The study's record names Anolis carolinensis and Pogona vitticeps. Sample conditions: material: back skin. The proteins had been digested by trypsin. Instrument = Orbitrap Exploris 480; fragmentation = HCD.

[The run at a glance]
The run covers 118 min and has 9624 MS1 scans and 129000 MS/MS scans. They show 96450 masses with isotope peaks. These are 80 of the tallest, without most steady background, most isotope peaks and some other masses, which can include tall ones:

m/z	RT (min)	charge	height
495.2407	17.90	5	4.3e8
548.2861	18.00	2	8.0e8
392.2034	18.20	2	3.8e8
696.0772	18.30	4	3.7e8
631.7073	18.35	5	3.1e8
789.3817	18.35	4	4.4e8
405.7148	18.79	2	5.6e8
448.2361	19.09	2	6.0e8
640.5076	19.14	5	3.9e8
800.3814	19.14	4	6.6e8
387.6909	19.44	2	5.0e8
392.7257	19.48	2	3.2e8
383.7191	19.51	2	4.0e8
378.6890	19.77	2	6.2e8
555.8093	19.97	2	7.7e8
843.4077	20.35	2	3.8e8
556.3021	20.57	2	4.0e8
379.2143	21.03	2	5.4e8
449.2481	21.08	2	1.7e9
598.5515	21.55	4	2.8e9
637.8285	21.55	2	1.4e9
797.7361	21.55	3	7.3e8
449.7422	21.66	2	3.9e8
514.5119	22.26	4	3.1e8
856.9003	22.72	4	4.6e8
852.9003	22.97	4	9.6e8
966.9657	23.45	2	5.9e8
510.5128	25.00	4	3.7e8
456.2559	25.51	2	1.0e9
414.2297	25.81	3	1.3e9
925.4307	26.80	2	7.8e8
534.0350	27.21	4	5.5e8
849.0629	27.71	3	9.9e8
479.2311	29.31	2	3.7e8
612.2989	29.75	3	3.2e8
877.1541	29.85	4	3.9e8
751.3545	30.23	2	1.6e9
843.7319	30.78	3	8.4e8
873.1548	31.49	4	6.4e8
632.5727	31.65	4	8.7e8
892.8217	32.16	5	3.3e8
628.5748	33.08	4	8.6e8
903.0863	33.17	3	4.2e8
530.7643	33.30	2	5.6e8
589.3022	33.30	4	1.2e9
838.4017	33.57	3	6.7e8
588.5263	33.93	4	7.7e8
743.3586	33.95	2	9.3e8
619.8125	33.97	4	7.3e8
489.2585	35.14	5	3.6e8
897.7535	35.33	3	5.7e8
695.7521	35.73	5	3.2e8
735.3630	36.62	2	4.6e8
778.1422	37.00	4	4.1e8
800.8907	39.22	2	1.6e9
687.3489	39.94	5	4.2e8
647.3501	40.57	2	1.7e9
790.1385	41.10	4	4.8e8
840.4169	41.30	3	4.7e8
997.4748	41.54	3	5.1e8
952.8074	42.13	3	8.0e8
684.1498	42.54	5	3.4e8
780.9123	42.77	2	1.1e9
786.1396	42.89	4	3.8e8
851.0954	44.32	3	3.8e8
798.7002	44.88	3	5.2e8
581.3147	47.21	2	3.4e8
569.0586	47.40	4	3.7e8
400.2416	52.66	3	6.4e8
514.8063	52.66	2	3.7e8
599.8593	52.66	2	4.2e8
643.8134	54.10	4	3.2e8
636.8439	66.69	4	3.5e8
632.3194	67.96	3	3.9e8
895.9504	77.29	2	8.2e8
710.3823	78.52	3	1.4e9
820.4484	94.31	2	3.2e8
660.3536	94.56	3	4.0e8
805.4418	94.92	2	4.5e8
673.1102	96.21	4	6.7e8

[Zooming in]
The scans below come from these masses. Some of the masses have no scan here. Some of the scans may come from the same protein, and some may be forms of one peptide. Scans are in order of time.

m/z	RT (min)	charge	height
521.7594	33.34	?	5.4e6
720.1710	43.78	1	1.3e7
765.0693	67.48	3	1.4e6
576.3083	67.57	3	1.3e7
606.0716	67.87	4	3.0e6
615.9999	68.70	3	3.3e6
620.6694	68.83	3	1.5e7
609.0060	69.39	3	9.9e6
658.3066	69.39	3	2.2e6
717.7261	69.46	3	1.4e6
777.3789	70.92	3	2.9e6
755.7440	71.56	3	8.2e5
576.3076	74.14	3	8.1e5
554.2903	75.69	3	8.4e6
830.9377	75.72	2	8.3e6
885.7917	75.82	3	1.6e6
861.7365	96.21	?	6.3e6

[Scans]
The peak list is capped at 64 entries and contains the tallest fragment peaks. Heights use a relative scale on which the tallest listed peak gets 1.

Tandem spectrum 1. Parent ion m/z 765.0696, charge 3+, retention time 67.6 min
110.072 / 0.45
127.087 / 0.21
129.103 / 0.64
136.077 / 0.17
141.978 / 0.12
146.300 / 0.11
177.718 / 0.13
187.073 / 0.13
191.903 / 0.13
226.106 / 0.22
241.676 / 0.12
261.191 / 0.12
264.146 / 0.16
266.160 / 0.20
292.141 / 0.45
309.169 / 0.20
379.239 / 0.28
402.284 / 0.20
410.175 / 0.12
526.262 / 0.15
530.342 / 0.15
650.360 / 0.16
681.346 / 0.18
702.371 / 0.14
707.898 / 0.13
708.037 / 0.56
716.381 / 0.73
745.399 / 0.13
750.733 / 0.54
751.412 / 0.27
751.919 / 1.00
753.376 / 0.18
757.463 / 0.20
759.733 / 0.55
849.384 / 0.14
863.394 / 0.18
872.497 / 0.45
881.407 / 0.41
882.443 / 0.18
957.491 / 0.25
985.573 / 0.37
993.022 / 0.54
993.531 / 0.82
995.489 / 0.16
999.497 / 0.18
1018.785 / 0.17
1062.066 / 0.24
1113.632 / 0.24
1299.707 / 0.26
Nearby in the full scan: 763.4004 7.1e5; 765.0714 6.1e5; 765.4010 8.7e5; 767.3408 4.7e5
Possible sequences:
#1 K[+43.0058]HADSVAELGEQIDNLQRVK, 80%
#2 [+43.0058]-KHADSVAELGEQIDNLQRVK, 5%
From: a variant or close relative of Myosin-4-like (LOC110075058, A0ABM5FMB9)
Fragment annotation (first sequence): immonium H 110.072 | y1-H2O 129.103 | b2-NH3 292.141 | b2 309.169 | y6++ 379.239 | y3 402.284 | b10++ 526.262 | y4 530.342 | y11++ 650.360 | y19+++ 708.037 | y6 757.463 | b8-H2O 863.394 | y7 872.497 | b8 881.407 | b16++ 882.443 | y17++ 957.491 | y8 985.573 | y18++ 993.022 | y18++ iso1 993.531 | y9 1113.632 | y11 1299.707

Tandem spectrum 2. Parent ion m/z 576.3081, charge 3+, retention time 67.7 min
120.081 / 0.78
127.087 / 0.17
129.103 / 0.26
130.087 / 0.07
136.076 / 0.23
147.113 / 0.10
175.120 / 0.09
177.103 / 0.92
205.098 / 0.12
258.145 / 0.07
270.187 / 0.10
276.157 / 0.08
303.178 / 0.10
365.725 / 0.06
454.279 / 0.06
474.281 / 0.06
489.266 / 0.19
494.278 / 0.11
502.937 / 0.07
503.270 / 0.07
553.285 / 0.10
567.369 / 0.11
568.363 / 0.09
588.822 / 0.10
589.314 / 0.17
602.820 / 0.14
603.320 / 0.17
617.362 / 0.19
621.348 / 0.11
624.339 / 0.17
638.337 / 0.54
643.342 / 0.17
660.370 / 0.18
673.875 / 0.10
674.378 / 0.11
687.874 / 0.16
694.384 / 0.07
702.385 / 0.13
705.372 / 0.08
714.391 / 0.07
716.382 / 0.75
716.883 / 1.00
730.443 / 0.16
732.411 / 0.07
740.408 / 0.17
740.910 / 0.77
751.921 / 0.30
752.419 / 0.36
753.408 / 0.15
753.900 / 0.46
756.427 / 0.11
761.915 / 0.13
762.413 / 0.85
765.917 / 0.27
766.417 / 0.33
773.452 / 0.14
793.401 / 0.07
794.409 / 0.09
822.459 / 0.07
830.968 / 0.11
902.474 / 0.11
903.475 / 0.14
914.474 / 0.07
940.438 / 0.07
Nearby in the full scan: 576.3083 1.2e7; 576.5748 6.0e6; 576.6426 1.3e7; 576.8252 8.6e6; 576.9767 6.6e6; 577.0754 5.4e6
Possible sequences:
#1 GFPSRIIYGDFK[+43.0058]QR, 40%
From: a variant or close relative of Myosin-4-like (LOC110075058, A0ABM5FMB9), if the peptide is right
Fragment annotation: immonium F 120.081 | immonium Y 136.076 | y1 175.120 | a2 177.103 | b2 205.098 | y2 303.178 | int PSRI 454.279 | y3 474.281 | y4 621.348 | y12-NH3++ 753.408 | y12++ 761.915 | y6 793.401

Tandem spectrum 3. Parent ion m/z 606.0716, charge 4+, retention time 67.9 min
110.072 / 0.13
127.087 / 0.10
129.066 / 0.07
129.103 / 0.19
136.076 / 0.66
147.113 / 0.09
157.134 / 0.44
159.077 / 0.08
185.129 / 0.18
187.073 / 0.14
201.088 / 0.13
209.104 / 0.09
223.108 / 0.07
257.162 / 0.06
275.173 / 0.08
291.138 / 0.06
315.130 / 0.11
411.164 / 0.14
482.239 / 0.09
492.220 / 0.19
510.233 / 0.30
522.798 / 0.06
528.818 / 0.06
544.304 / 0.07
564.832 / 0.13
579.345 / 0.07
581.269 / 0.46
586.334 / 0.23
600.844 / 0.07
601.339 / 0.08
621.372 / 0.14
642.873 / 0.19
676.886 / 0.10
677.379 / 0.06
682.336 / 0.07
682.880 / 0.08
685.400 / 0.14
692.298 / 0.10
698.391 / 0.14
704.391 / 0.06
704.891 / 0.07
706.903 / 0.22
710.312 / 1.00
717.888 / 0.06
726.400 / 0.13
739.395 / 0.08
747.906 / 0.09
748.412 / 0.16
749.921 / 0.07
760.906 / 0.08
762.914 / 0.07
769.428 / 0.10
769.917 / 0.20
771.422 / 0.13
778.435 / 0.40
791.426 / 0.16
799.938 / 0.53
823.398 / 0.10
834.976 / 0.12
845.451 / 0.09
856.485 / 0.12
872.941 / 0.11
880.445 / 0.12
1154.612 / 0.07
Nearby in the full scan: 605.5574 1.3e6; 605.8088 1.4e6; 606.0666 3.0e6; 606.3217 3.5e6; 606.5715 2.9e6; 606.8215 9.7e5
Possible sequences:
#1 HADSVAELGEQIDNLQRVK[+43.0058]QK, 45%
From: a variant or close relative of Myosin-4-like (LOC110075058, A0ABM5FMB9), if the peptide is right
Fragment annotation: immonium H 110.072 | y1-H2O 129.103 | y1 147.113 | int AD-CO 159.077 | int AD 187.073 | int AE 201.088 | b2 209.104 | y2-H2O 257.162 | y2 275.173 | b6++ 291.138 | int GEQ 315.130 | b4 411.164 | a5 482.239 | b5-H2O 492.220 | b5 510.233 | y8++ 528.818 | b6 581.269 | y9++ 586.334 | y10++ 642.873 | b7-H2O 692.298 | y11-NH3++ 698.391 | y11++ 706.903 | b7 710.312 | y12-NH3++ 762.914 | y12++ 771.422 | y13-NH3++ 791.426 | y13++ 799.938 | b8 823.398 | y14++ 856.485

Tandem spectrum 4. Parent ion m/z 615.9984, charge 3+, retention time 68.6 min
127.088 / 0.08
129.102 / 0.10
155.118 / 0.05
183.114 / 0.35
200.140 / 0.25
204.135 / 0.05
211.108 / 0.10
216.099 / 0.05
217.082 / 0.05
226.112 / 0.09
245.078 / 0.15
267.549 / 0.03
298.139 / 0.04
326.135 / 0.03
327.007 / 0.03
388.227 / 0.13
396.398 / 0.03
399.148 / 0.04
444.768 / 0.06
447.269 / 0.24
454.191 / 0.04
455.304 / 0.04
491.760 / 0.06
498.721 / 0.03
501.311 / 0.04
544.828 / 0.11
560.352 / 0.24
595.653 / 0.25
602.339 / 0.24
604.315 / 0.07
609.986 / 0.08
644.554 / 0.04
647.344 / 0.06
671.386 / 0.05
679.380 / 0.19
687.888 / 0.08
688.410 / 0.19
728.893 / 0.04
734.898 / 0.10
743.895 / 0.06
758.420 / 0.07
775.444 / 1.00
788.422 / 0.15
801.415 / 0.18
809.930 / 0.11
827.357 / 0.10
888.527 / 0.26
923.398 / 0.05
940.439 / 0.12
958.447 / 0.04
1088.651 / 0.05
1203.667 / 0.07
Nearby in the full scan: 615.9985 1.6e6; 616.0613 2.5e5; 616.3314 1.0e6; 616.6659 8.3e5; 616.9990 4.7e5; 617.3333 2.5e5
Possible sequences:
#1 QVDEK[+43.0058]DSLISQLSRGK, 90%
From: a variant or close relative of Myosin-4-like (LOC110075058, A0ABM5FMB9)
Fragment annotation: y1-H2O 129.102 | a2 200.140 | y2 204.135 | b2-NH3 211.108 | int SQ 216.099 | int DE-CO 217.082 | int DE 245.078 | b3-NH3 326.135 | y7++ 388.227 | y8++ 444.768 | y4 447.269 | b4-H2O 454.191 | y9++ 501.311 | y10++ 544.828 | y5 560.352 | y11++ 602.339 | precursor-H2O+++ 609.986 | y6-NH3 671.386 | y12-NH3++ 679.380 | y12++ 687.888 | y6 688.410 | y13-NH3++ 743.895 | y7-NH3 758.420 | y7 775.444 | y14-NH3++ 801.415 | y14++ 809.930 | b7-H2O 827.357 | y8 888.527 | b8-H2O 940.439 | b8 958.447 | y10 1088.651 | y11 1203.667

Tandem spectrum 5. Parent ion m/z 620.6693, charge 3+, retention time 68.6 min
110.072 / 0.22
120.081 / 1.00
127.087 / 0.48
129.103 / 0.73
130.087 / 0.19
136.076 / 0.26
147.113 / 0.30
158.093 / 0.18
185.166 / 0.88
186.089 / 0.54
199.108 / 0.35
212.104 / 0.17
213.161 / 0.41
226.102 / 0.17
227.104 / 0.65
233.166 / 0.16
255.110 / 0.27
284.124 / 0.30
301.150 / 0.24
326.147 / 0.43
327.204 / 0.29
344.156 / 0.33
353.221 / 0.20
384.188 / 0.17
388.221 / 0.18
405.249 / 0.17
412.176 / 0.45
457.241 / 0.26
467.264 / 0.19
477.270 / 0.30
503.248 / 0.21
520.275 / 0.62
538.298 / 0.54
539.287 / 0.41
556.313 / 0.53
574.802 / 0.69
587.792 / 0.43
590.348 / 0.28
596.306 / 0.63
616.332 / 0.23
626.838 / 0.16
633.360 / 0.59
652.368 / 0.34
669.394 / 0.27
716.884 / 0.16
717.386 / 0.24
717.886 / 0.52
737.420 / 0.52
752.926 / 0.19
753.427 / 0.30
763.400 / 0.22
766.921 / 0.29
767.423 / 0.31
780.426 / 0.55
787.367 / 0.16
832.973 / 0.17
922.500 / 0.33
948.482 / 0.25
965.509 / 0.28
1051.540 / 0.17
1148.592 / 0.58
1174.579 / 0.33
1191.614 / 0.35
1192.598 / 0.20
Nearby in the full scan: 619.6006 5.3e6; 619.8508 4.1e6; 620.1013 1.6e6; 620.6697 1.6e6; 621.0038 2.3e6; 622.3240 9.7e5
Possible sequences:
#1 VLNASAIPEGQFIDSK[+43.0058]K, 90%
From: a variant or close relative of Myosin-4-like (LOC110075058, A0ABM5FMB9)
Fragment annotation: immonium F 120.081 | y1-H2O 129.103 | y1-NH3 130.087 | y1 147.113 | int NA-CO 158.093 | a2 185.166 | int NA 186.089 | int PE-CO 199.108 | b2 213.161 | int PE 227.104 | int PEG 284.124 | b3 327.204 | int NASA 344.156 | y3-NH3 388.221 | y3 405.249 | b5-H2O 467.264 | y4-NH3 503.248 | y4 520.275 | b6-H2O 538.298 | b6-NH3 539.287 | b6 556.313 | y10-NH3++ 587.792 | y10++ 596.306 | y5-NH3 616.332 | y5 633.360 | b7-NH3 652.368 | b7 669.394 | y6-NH3 763.400 | y6 780.426 | y8-NH3 948.482 | y8 965.509 | y10-NH3 1174.579 | y10 1191.614

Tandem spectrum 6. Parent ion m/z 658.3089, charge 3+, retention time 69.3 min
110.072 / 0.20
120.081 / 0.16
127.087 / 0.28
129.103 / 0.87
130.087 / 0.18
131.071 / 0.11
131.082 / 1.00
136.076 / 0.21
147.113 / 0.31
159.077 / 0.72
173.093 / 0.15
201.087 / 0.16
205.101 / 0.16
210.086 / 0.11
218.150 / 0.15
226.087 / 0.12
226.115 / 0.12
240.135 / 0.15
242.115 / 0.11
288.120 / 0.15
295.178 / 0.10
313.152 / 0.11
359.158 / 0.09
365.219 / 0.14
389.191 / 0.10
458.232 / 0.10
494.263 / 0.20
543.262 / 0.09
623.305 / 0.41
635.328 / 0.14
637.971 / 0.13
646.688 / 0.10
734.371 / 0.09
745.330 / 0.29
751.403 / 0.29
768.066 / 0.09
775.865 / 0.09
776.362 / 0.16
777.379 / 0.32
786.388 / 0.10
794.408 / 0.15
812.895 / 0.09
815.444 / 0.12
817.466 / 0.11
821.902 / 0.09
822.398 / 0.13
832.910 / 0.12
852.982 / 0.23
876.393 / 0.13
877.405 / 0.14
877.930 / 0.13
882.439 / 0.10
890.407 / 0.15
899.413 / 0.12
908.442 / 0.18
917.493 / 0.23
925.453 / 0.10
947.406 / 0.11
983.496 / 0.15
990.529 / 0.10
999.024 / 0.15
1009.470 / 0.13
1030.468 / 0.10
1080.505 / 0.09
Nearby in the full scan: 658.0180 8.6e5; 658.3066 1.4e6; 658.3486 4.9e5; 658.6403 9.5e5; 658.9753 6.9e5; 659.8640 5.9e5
Possible sequences:
#1 SAEAEKEMATMK[+43.0058]EEFAK, 85%
From: a variant or close relative of Myosin-4-like (LOC110075058, A0ABM5FMB9)
Fragment annotation: immonium F 120.081 | y1-H2O 129.103 | y1-NH3 130.087 | a2 131.082 | y1 147.113 | b2 159.077 | int AT 173.093 | int AE 201.087 | y2 218.150 | b3 288.120 | b4 359.158 | y3 365.219 | y6-NH3++ 389.191 | y4 494.263 | y5 623.305 | y6-NH3 777.379 | y6 794.408 | y15-NH3++ 899.413 | y7 925.453 | y8-NH3 1009.470 | y9-NH3 1080.505

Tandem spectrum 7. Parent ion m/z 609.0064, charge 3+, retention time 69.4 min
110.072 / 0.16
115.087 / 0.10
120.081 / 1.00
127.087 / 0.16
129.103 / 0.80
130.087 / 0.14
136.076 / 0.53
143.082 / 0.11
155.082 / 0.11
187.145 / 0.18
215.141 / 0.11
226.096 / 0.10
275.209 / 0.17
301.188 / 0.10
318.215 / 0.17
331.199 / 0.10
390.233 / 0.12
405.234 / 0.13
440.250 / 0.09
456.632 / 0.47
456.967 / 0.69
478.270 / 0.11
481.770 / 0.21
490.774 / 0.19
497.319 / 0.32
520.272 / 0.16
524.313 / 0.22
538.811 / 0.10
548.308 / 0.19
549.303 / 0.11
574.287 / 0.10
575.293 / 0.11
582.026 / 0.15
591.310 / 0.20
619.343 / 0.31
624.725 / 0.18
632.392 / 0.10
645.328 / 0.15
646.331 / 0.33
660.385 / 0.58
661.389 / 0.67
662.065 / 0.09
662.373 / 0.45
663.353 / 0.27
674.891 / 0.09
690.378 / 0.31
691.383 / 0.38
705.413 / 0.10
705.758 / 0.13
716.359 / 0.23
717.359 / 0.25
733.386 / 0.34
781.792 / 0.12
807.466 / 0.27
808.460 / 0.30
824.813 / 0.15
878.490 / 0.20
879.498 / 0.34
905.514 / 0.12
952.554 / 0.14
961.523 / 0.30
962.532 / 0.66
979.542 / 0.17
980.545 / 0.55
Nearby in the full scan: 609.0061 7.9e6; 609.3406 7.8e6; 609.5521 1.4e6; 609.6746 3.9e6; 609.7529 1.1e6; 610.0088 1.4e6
Possible sequences:
#1 RVIQYFATIAAASDK[+43.0058]K, 85%
From: a variant or close relative of Myosin-4-like (LOC110075058, A0ABM5FMB9)
Fragment annotation: b2-NH3++ 120.081 | y1-H2O 129.103 | y1-NH3 130.087 | immonium Y 136.076 | y2-NH3 301.188 | y2 318.215 | b4 497.319 | y4 520.272 | y5-NH3 574.287 | y5 591.310 | a5 632.392 | y6-NH3 645.328 | b5 660.385 | y7-NH3 716.359 | y7 733.386 | b6 807.466 | b7 878.490 | b8-H2O 961.523 | b8 979.542

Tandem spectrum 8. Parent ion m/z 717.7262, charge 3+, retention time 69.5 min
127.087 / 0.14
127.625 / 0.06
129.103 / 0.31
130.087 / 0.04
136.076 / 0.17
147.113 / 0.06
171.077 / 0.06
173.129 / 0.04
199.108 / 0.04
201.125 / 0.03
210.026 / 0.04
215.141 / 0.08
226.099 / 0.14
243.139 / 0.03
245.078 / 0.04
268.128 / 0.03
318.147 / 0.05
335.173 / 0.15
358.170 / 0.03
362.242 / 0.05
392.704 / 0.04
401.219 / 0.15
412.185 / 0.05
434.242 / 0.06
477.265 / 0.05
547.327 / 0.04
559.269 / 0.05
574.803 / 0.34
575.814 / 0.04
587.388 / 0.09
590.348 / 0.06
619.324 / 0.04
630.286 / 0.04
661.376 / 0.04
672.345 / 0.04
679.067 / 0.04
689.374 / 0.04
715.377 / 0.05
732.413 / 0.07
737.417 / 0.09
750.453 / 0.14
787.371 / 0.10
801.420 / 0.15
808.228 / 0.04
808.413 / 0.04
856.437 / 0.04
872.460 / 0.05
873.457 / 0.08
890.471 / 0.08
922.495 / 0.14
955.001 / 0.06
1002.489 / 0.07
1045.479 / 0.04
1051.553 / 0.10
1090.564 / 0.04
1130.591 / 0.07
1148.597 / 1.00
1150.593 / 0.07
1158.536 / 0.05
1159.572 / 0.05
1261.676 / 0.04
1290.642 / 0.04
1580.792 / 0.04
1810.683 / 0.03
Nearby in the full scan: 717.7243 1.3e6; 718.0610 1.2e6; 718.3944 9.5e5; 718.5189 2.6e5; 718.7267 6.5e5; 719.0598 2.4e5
Possible sequences:
#1 [+43.0058]-YKVLNASAIPEGQFIDSKK, 65%
#2 YK[+43.0058]VLNASAIPEGQFIDSKK, 25%
From: a variant or close relative of Myosin-4-like (LOC110075058, A0ABM5FMB9)
Fragment annotation (first sequence): y1-H2O 129.103 | y1-NH3 130.087 | immonium Y 136.076 | y1 147.113 | b2-NH3 318.147 | b2 335.173 | y3 362.242 | b7-H2O++ 401.219 | int PEGQ 412.185 | b3 434.242 | y4 477.265 | b4 547.327 | y10++ 574.803 | y5 590.348 | b5 661.376 | b6-NH3 715.377 | b6 732.413 | y6 737.417 | b7-H2O 801.420 | b8-H2O 872.460 | b8-NH3 873.457 | b8 890.471 | y8 922.495 | y9 1051.553 | y10-H2O 1130.591 | y10 1148.597 | y11 1261.676

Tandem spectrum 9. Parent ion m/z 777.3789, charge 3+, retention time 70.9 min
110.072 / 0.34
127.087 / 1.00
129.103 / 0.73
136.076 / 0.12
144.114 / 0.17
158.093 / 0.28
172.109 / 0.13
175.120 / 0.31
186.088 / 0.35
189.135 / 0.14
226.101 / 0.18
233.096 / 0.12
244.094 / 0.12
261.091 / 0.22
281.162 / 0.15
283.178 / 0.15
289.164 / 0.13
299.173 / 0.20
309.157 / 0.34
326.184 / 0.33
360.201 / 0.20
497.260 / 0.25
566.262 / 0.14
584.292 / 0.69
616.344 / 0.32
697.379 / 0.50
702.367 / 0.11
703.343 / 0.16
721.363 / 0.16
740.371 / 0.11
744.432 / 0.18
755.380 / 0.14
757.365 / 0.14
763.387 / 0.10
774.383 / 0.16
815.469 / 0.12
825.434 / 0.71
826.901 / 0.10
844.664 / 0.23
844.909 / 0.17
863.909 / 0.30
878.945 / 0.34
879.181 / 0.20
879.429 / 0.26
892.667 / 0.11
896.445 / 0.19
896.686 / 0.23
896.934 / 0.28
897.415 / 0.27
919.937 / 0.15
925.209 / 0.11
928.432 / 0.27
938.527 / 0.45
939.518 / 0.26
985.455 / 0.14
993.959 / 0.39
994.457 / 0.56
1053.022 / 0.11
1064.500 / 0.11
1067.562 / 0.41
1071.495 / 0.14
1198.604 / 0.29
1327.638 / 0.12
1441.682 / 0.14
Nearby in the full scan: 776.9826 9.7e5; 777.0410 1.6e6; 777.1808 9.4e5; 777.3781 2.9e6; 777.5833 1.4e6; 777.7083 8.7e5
Possible sequences:
#1 K[+43.0058]KMETDLNEMEIQLDHANK, 30%
#2 KK[+43.0058]METDLNEMEIQLDHANK, 10%
From: a variant or close relative of Myosin-4-like (LOC110075058, A0ABM5FMB9), if the peptide is right
Fragment annotation (first sequence): immonium H 110.072 | y1-H2O 129.103 | a1 144.114 | b2-NH3 283.178 | y5 584.292 | y6 697.379 | y12++ 721.363 | y7 825.434 | y14-NH3++ 826.901 | y8 938.527 | y9 1067.562 | y18-NH3++ 1071.495 | y10 1198.604 | y11 1327.638 | y12 1441.682

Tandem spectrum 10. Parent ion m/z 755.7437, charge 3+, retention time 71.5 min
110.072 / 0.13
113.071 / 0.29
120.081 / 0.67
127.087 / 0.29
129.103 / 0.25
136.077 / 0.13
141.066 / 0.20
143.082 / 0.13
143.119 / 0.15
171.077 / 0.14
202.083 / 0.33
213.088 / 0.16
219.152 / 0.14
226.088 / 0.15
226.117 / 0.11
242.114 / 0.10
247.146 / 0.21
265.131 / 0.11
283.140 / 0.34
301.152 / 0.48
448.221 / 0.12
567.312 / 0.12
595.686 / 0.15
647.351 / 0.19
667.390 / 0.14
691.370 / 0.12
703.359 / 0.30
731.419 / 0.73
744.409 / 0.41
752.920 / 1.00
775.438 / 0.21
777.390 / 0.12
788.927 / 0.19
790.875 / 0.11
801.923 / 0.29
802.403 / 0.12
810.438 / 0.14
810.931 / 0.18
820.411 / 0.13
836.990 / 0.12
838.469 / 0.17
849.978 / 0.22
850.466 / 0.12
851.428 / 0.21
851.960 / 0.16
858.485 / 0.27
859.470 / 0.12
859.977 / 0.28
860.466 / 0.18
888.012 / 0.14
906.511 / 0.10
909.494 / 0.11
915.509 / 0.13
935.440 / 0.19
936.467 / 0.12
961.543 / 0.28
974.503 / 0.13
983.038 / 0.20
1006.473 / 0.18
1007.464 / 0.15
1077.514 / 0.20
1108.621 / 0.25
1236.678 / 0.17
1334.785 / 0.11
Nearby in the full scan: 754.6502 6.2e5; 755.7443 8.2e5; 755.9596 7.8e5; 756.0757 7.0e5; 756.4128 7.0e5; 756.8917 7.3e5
Possible sequences:
#1 NSVFVVDPK[+43.0058]QSFVKGTVQSR, 70%
From: a variant or close relative of Myosin-4-like (LOC110075058, A0ABM5FMB9), if the peptide is right
Fragment annotation: immonium F 120.081 | b2 202.083 | b3-H2O 283.140 | b3 301.152 | b4 448.221 | y6 647.351 | y13-NH3++ 744.409 | y13++ 752.920 | y7 775.438 | y14-NH3++ 801.923 | y14++ 810.438 | y15++ 859.977 | y16++ 909.494 | y17++ 983.038 | y10 1108.621 | y11 1236.678

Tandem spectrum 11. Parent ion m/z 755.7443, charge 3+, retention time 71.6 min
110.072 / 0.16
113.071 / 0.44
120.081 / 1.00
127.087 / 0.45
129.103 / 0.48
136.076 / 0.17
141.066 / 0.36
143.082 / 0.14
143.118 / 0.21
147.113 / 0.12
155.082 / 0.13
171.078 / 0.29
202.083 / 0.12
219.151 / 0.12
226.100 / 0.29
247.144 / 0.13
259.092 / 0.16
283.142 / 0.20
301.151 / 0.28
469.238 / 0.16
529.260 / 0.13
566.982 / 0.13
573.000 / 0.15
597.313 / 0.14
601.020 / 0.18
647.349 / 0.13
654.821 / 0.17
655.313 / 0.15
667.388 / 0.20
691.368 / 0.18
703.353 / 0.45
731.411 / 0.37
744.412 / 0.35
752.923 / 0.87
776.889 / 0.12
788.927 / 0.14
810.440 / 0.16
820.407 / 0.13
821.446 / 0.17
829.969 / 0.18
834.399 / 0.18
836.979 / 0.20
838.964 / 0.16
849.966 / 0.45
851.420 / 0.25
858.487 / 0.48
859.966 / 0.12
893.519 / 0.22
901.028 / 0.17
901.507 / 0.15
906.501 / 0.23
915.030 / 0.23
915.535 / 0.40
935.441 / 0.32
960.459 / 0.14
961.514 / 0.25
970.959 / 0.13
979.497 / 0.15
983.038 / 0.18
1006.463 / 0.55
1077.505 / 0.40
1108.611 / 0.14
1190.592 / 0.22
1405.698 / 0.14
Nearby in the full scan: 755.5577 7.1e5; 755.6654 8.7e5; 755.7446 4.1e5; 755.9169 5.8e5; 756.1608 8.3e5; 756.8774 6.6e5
Possible sequences:
#1 NSVFVVDPK[+43.0058]QSFVKGTVQSR, 40%
From: a variant or close relative of Myosin-4-like (LOC110075058, A0ABM5FMB9), if the peptide is right
Fragment annotation: immonium F 120.081 | b2 202.083 | b3-H2O 283.142 | b3 301.151 | y6 647.349 | y13-NH3++ 744.412 | y13++ 752.923 | y14++ 810.440 | y15++ 859.966 | y17++ 983.038 | y10 1108.611

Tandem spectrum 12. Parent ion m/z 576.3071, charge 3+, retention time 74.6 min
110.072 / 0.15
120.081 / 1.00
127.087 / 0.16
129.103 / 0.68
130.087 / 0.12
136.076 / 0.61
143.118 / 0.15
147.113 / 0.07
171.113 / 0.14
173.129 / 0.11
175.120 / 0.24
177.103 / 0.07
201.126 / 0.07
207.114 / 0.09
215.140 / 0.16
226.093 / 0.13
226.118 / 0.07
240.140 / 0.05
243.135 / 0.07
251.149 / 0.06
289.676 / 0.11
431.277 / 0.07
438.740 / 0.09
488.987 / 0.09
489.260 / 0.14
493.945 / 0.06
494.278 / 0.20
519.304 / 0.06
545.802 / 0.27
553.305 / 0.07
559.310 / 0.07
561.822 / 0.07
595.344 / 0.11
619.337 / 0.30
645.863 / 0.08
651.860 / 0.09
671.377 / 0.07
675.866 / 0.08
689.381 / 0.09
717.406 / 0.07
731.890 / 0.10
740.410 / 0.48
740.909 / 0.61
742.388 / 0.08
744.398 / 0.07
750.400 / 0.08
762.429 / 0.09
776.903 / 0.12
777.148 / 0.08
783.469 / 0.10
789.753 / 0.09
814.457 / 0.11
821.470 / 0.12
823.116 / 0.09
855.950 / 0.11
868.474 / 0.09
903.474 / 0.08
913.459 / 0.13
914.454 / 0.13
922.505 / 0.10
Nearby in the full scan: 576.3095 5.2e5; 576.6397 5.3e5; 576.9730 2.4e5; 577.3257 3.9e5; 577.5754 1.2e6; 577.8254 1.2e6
Possible sequences:
#1 [+43.0058]-GFPSRIIYGDFKQR, 35%
From: a variant or close relative of Myosin-4-like (LOC110075058, A0ABM5FMB9), if the peptide is right
Fragment annotation: immonium F 120.081 | immonium Y 136.076 | y1 175.120 | y4++ 289.676 | y3 431.277 | b8++ 489.260 | y12+++ 493.945 | y12-NH3++ 731.890 | y12++ 740.410 | y12++ iso1 740.909 | y6 750.400 | b13++ 776.903 | b7 814.457 | y7 913.459

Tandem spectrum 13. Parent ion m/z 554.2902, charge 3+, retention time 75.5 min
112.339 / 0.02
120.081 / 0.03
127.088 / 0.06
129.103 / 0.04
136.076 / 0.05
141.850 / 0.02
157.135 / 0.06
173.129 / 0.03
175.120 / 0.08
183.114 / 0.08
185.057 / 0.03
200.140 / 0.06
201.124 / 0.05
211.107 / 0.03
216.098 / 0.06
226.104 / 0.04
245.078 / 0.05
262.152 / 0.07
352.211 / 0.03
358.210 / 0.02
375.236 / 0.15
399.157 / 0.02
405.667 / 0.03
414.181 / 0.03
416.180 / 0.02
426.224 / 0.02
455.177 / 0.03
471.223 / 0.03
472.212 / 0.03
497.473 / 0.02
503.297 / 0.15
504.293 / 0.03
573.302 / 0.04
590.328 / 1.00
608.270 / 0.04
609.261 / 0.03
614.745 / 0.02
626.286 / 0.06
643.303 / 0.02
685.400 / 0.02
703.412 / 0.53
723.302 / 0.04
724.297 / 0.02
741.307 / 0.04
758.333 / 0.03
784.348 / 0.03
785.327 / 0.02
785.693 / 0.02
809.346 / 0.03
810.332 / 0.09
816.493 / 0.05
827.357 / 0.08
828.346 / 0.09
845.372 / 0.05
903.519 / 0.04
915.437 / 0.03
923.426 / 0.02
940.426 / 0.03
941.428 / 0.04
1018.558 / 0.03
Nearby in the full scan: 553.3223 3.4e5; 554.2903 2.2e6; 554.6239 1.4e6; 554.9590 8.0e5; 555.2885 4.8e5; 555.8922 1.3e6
Compared with scan 4, the neutral mass is about 185.12 Da lighter. Shifted by that mass: that scan's y4 to 262.152 (y2 here), y5 to 375.236 (y3 here), y6 to 503.297 (y4 here), y7 to 590.328 (y5 here), y8 to 703.412 (y6 here).
Possible sequences:
#1 QVDEK[+43.0058]DSLISQLSR, 90%
From: a variant or close relative of Myosin-4-like (LOC110075058, A0ABM5FMB9)
Fragment annotation: int SL-CO 173.129 | y1 175.120 | int SL-H2O 183.114 | a2 200.140 | int SL 201.124 | b2-NH3 211.107 | int SQ 216.098 | int DE 245.078 | y2 262.152 | y6++ 352.211 | y3-NH3 358.210 | y3 375.236 | b7-H2O++ 414.181 | int DEK[+43.0058] 416.180 | b4-NH3 455.177 | b8-NH3++ 471.223 | b4 472.212 | y4 503.297 | y5-NH3 573.302 | y5 590.328 | b5-NH3 626.286 | b5 643.303 | y6-H2O 685.400 | y6 703.412 | b6-NH3 741.307 | b6 758.333 | y7 816.493 | b7-H2O 827.357 | b7-NH3 828.346 | b7 845.372 | y8 903.519 | b8-H2O 940.426 | b8-NH3 941.428 | y9 1018.558

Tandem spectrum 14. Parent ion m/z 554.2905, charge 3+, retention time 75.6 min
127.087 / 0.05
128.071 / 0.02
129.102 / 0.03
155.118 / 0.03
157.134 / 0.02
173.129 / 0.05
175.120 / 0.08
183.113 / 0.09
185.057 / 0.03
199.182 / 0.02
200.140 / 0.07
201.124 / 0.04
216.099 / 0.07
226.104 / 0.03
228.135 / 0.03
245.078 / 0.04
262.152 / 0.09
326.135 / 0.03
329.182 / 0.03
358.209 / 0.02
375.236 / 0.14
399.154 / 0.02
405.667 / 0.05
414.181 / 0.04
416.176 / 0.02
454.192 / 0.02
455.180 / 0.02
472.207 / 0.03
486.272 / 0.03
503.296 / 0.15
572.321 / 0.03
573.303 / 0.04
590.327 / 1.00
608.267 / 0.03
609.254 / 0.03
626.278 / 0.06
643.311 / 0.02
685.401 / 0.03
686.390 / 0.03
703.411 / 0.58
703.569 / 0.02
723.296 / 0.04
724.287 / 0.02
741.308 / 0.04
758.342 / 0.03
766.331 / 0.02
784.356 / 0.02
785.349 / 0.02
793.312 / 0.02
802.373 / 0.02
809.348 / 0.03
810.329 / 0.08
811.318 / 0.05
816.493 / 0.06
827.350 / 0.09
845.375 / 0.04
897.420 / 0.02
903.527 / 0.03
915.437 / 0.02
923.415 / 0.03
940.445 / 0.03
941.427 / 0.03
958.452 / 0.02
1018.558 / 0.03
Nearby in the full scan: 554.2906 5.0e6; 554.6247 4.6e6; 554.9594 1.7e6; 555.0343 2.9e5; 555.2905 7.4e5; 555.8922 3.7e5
Same precursor as scan 13 and at about the same time. The peaks in common include scan 13's y2, y3, y4, y5, y6, y7, y8 and y9.
Possible sequences:
#1 QVDEK[+43.0058]DSLISQLSR, 90%
From: a variant or close relative of Myosin-4-like (LOC110075058, A0ABM5FMB9)
Fragment annotation: int SL-CO 173.129 | y1 175.120 | int SL-H2O 183.113 | a2 200.140 | int SL 201.124 | int SQ 216.099 | b2 228.135 | int DE 245.078 | y2 262.152 | b3-NH3 326.135 | int ISQ 329.182 | y3-NH3 358.209 | y3 375.236 | b7-H2O++ 414.181 | b4-H2O 454.192 | b4-NH3 455.180 | b4 472.207 | y4-NH3 486.272 | y4 503.296 | y5-H2O 572.321 | y5-NH3 573.303 | y5 590.327 | b5-NH3 626.278 | b5 643.311 | y6-H2O 685.401 | y6-NH3 686.390 | y6 703.411 | b6-NH3 741.308 | b6 758.342 | y7 816.493 | b7-H2O 827.350 | b7 845.375 | y8 903.527 | b8-H2O 940.445 | b8-NH3 941.427 | b8 958.452 | y9 1018.558

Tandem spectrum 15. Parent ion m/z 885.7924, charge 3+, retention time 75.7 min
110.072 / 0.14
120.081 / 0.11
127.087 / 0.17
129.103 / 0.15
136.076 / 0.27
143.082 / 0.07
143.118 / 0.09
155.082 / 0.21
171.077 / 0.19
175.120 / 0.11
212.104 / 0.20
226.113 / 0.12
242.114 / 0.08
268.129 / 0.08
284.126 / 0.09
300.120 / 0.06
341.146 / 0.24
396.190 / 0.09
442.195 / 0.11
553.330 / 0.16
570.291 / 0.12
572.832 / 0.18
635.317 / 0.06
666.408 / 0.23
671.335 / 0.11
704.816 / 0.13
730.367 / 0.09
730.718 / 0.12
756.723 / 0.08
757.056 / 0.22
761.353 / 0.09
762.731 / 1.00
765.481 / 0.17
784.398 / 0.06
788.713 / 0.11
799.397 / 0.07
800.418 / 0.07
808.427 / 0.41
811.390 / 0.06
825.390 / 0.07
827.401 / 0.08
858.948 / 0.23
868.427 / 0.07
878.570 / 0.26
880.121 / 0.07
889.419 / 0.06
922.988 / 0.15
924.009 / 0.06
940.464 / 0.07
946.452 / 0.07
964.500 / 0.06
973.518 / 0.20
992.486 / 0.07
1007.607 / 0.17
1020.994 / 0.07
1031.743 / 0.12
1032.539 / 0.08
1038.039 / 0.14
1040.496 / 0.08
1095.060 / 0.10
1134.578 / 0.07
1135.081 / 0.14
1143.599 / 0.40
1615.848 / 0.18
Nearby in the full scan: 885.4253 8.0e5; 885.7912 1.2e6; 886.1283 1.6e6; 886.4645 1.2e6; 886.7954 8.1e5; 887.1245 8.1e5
Possible sequences:
#1 C[+39.9949]IIPNETKTPGAMDHELVLHQLR, 70%
From: a variant or close relative of Myosin-4-like (LOC110075058, A0ABM5FMB9), if the peptide is right
Fragment annotation: immonium H 110.072 | y1 175.120 | int PNE 341.146 | int PNET 442.195 | y4 553.330 | int PNETK 570.291 | y9++ 572.832 | y5 666.408 | int PNETKT 671.335 | y20+++ 762.731 | y6 765.481 | y14++ 808.427 | y15++ 858.948 | y7 878.570 | precursor-NH3+++ 880.121 | y16++ 922.988 | y17-H2O++ 964.500 | y17++ 973.518 | y8 1007.607 | y18++ 1038.039 | b9 1040.496 | y19++ 1095.060 | y20-H2O++ 1134.578 | y20-NH3++ 1135.081 | y20++ 1143.599 | y14 1615.848

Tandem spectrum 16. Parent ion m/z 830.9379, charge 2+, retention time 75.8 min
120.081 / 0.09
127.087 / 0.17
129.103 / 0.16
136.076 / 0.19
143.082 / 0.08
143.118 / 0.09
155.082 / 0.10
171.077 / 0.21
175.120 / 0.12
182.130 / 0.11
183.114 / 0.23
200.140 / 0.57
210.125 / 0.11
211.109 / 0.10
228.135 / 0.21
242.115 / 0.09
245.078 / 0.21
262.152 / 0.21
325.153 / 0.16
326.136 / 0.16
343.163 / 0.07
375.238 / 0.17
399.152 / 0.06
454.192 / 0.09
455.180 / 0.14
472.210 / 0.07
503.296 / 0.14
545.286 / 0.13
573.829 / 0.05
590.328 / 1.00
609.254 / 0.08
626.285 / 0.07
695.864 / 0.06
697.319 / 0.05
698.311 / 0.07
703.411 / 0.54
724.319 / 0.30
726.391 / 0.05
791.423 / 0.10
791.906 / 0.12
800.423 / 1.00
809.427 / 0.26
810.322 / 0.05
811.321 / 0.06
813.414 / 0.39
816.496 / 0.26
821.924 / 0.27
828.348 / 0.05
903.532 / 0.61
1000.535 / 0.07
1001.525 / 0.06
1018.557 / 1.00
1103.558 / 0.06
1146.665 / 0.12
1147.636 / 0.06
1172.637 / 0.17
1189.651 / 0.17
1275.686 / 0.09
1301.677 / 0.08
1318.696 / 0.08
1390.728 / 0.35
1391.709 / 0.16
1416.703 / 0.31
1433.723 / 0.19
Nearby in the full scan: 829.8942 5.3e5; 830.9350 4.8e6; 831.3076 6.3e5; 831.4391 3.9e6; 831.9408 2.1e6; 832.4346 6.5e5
Same neutral mass as scan 14, in a different charge state and at about the same time. Shared peaks include scan 14's y2, y3, y4, y5, y6, y7, y8 and y9.
Possible sequences:
#1 QVDEK[+43.0058]DSLISQLSR, 90%
From: a variant or close relative of Myosin-4-like (LOC110075058, A0ABM5FMB9)
Fragment annotation: y1 175.120 | a2 200.140 | b2-H2O 210.125 | b2-NH3 211.109 | b2 228.135 | int DE 245.078 | y2 262.152 | b3-H2O 325.153 | b3-NH3 326.136 | b3 343.163 | y3 375.238 | b4-H2O 454.192 | b4-NH3 455.180 | b4 472.210 | y4 503.296 | y5 590.328 | b5-NH3 626.285 | y6 703.411 | y7 816.496 | precursor-H2O++ 821.924 | b7-NH3 828.348 | y8 903.532 | y9-H2O 1000.535 | y9-NH3 1001.525 | y9 1018.557 | y10-NH3 1172.637 | y10 1189.651 | y11-NH3 1301.677 | y11 1318.696 | y12-NH3 1416.703 | y12 1433.723

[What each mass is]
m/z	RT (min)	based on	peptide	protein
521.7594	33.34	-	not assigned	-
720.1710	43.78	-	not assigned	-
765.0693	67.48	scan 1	K[+43.0058]HADSVAELGEQIDNLQRVK (site uncertain)	a variant or close relative of Myosin-4-like (A0ABM5FMB9)
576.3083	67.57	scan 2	GFPSRIIYGDFK[+43.0058]QR (only a guess)	a variant or close relative of Myosin-4-like (A0ABM5FMB9), if the peptide is right
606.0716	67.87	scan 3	HADSVAELGEQIDNLQRVK[+43.0058]QK (only a guess)	a variant or close relative of Myosin-4-like (A0ABM5FMB9), if the peptide is right
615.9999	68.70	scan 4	QVDEK[+43.0058]DSLISQLSRGK	a variant or close relative of Myosin-4-like (A0ABM5FMB9)
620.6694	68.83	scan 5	VLNASAIPEGQFIDSK[+43.0058]K	a variant or close relative of Myosin-4-like (A0ABM5FMB9)
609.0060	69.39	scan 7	RVIQYFATIAAASDK[+43.0058]K	a variant or close relative of Myosin-4-like (A0ABM5FMB9)
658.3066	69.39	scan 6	SAEAEKEMATMK[+43.0058]EEFAK	a variant or close relative of Myosin-4-like (A0ABM5FMB9)
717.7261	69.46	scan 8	[+43.0058]-YKVLNASAIPEGQFIDSKK (site uncertain)	a variant or close relative of Myosin-4-like (A0ABM5FMB9)
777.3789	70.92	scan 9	K[+43.0058]KMETDLNEMEIQLDHANK (only a guess)	a variant or close relative of Myosin-4-like (A0ABM5FMB9), if the peptide is right
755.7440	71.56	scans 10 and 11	NSVFVVDPK[+43.0058]QSFVKGTVQSR (uncertain)	a variant or close relative of Myosin-4-like (A0ABM5FMB9), if the peptide is right
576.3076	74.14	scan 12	[+43.0058]-GFPSRIIYGDFKQR (only a guess)	a variant or close relative of Myosin-4-like (A0ABM5FMB9), if the peptide is right
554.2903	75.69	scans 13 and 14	QVDEK[+43.0058]DSLISQLSR	a variant or close relative of Myosin-4-like (A0ABM5FMB9)
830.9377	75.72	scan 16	QVDEK[+43.0058]DSLISQLSR	a variant or close relative of Myosin-4-like (A0ABM5FMB9)
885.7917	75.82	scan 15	C[+39.9949]IIPNETKTPGAMDHELVLHQLR (uncertain)	a variant or close relative of Myosin-4-like (A0ABM5FMB9), if the peptide is right
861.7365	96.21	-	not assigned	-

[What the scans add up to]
- Scans 1, 4, 5, 6, 7, 8, 13, 14 and 16: 7 peptides of Myosin-4-like (LOC110075058, A0ABM5FMB9) or of its close relatives. Scans 2, 3, 9, 10, 11, 12 and 15 may belong here too.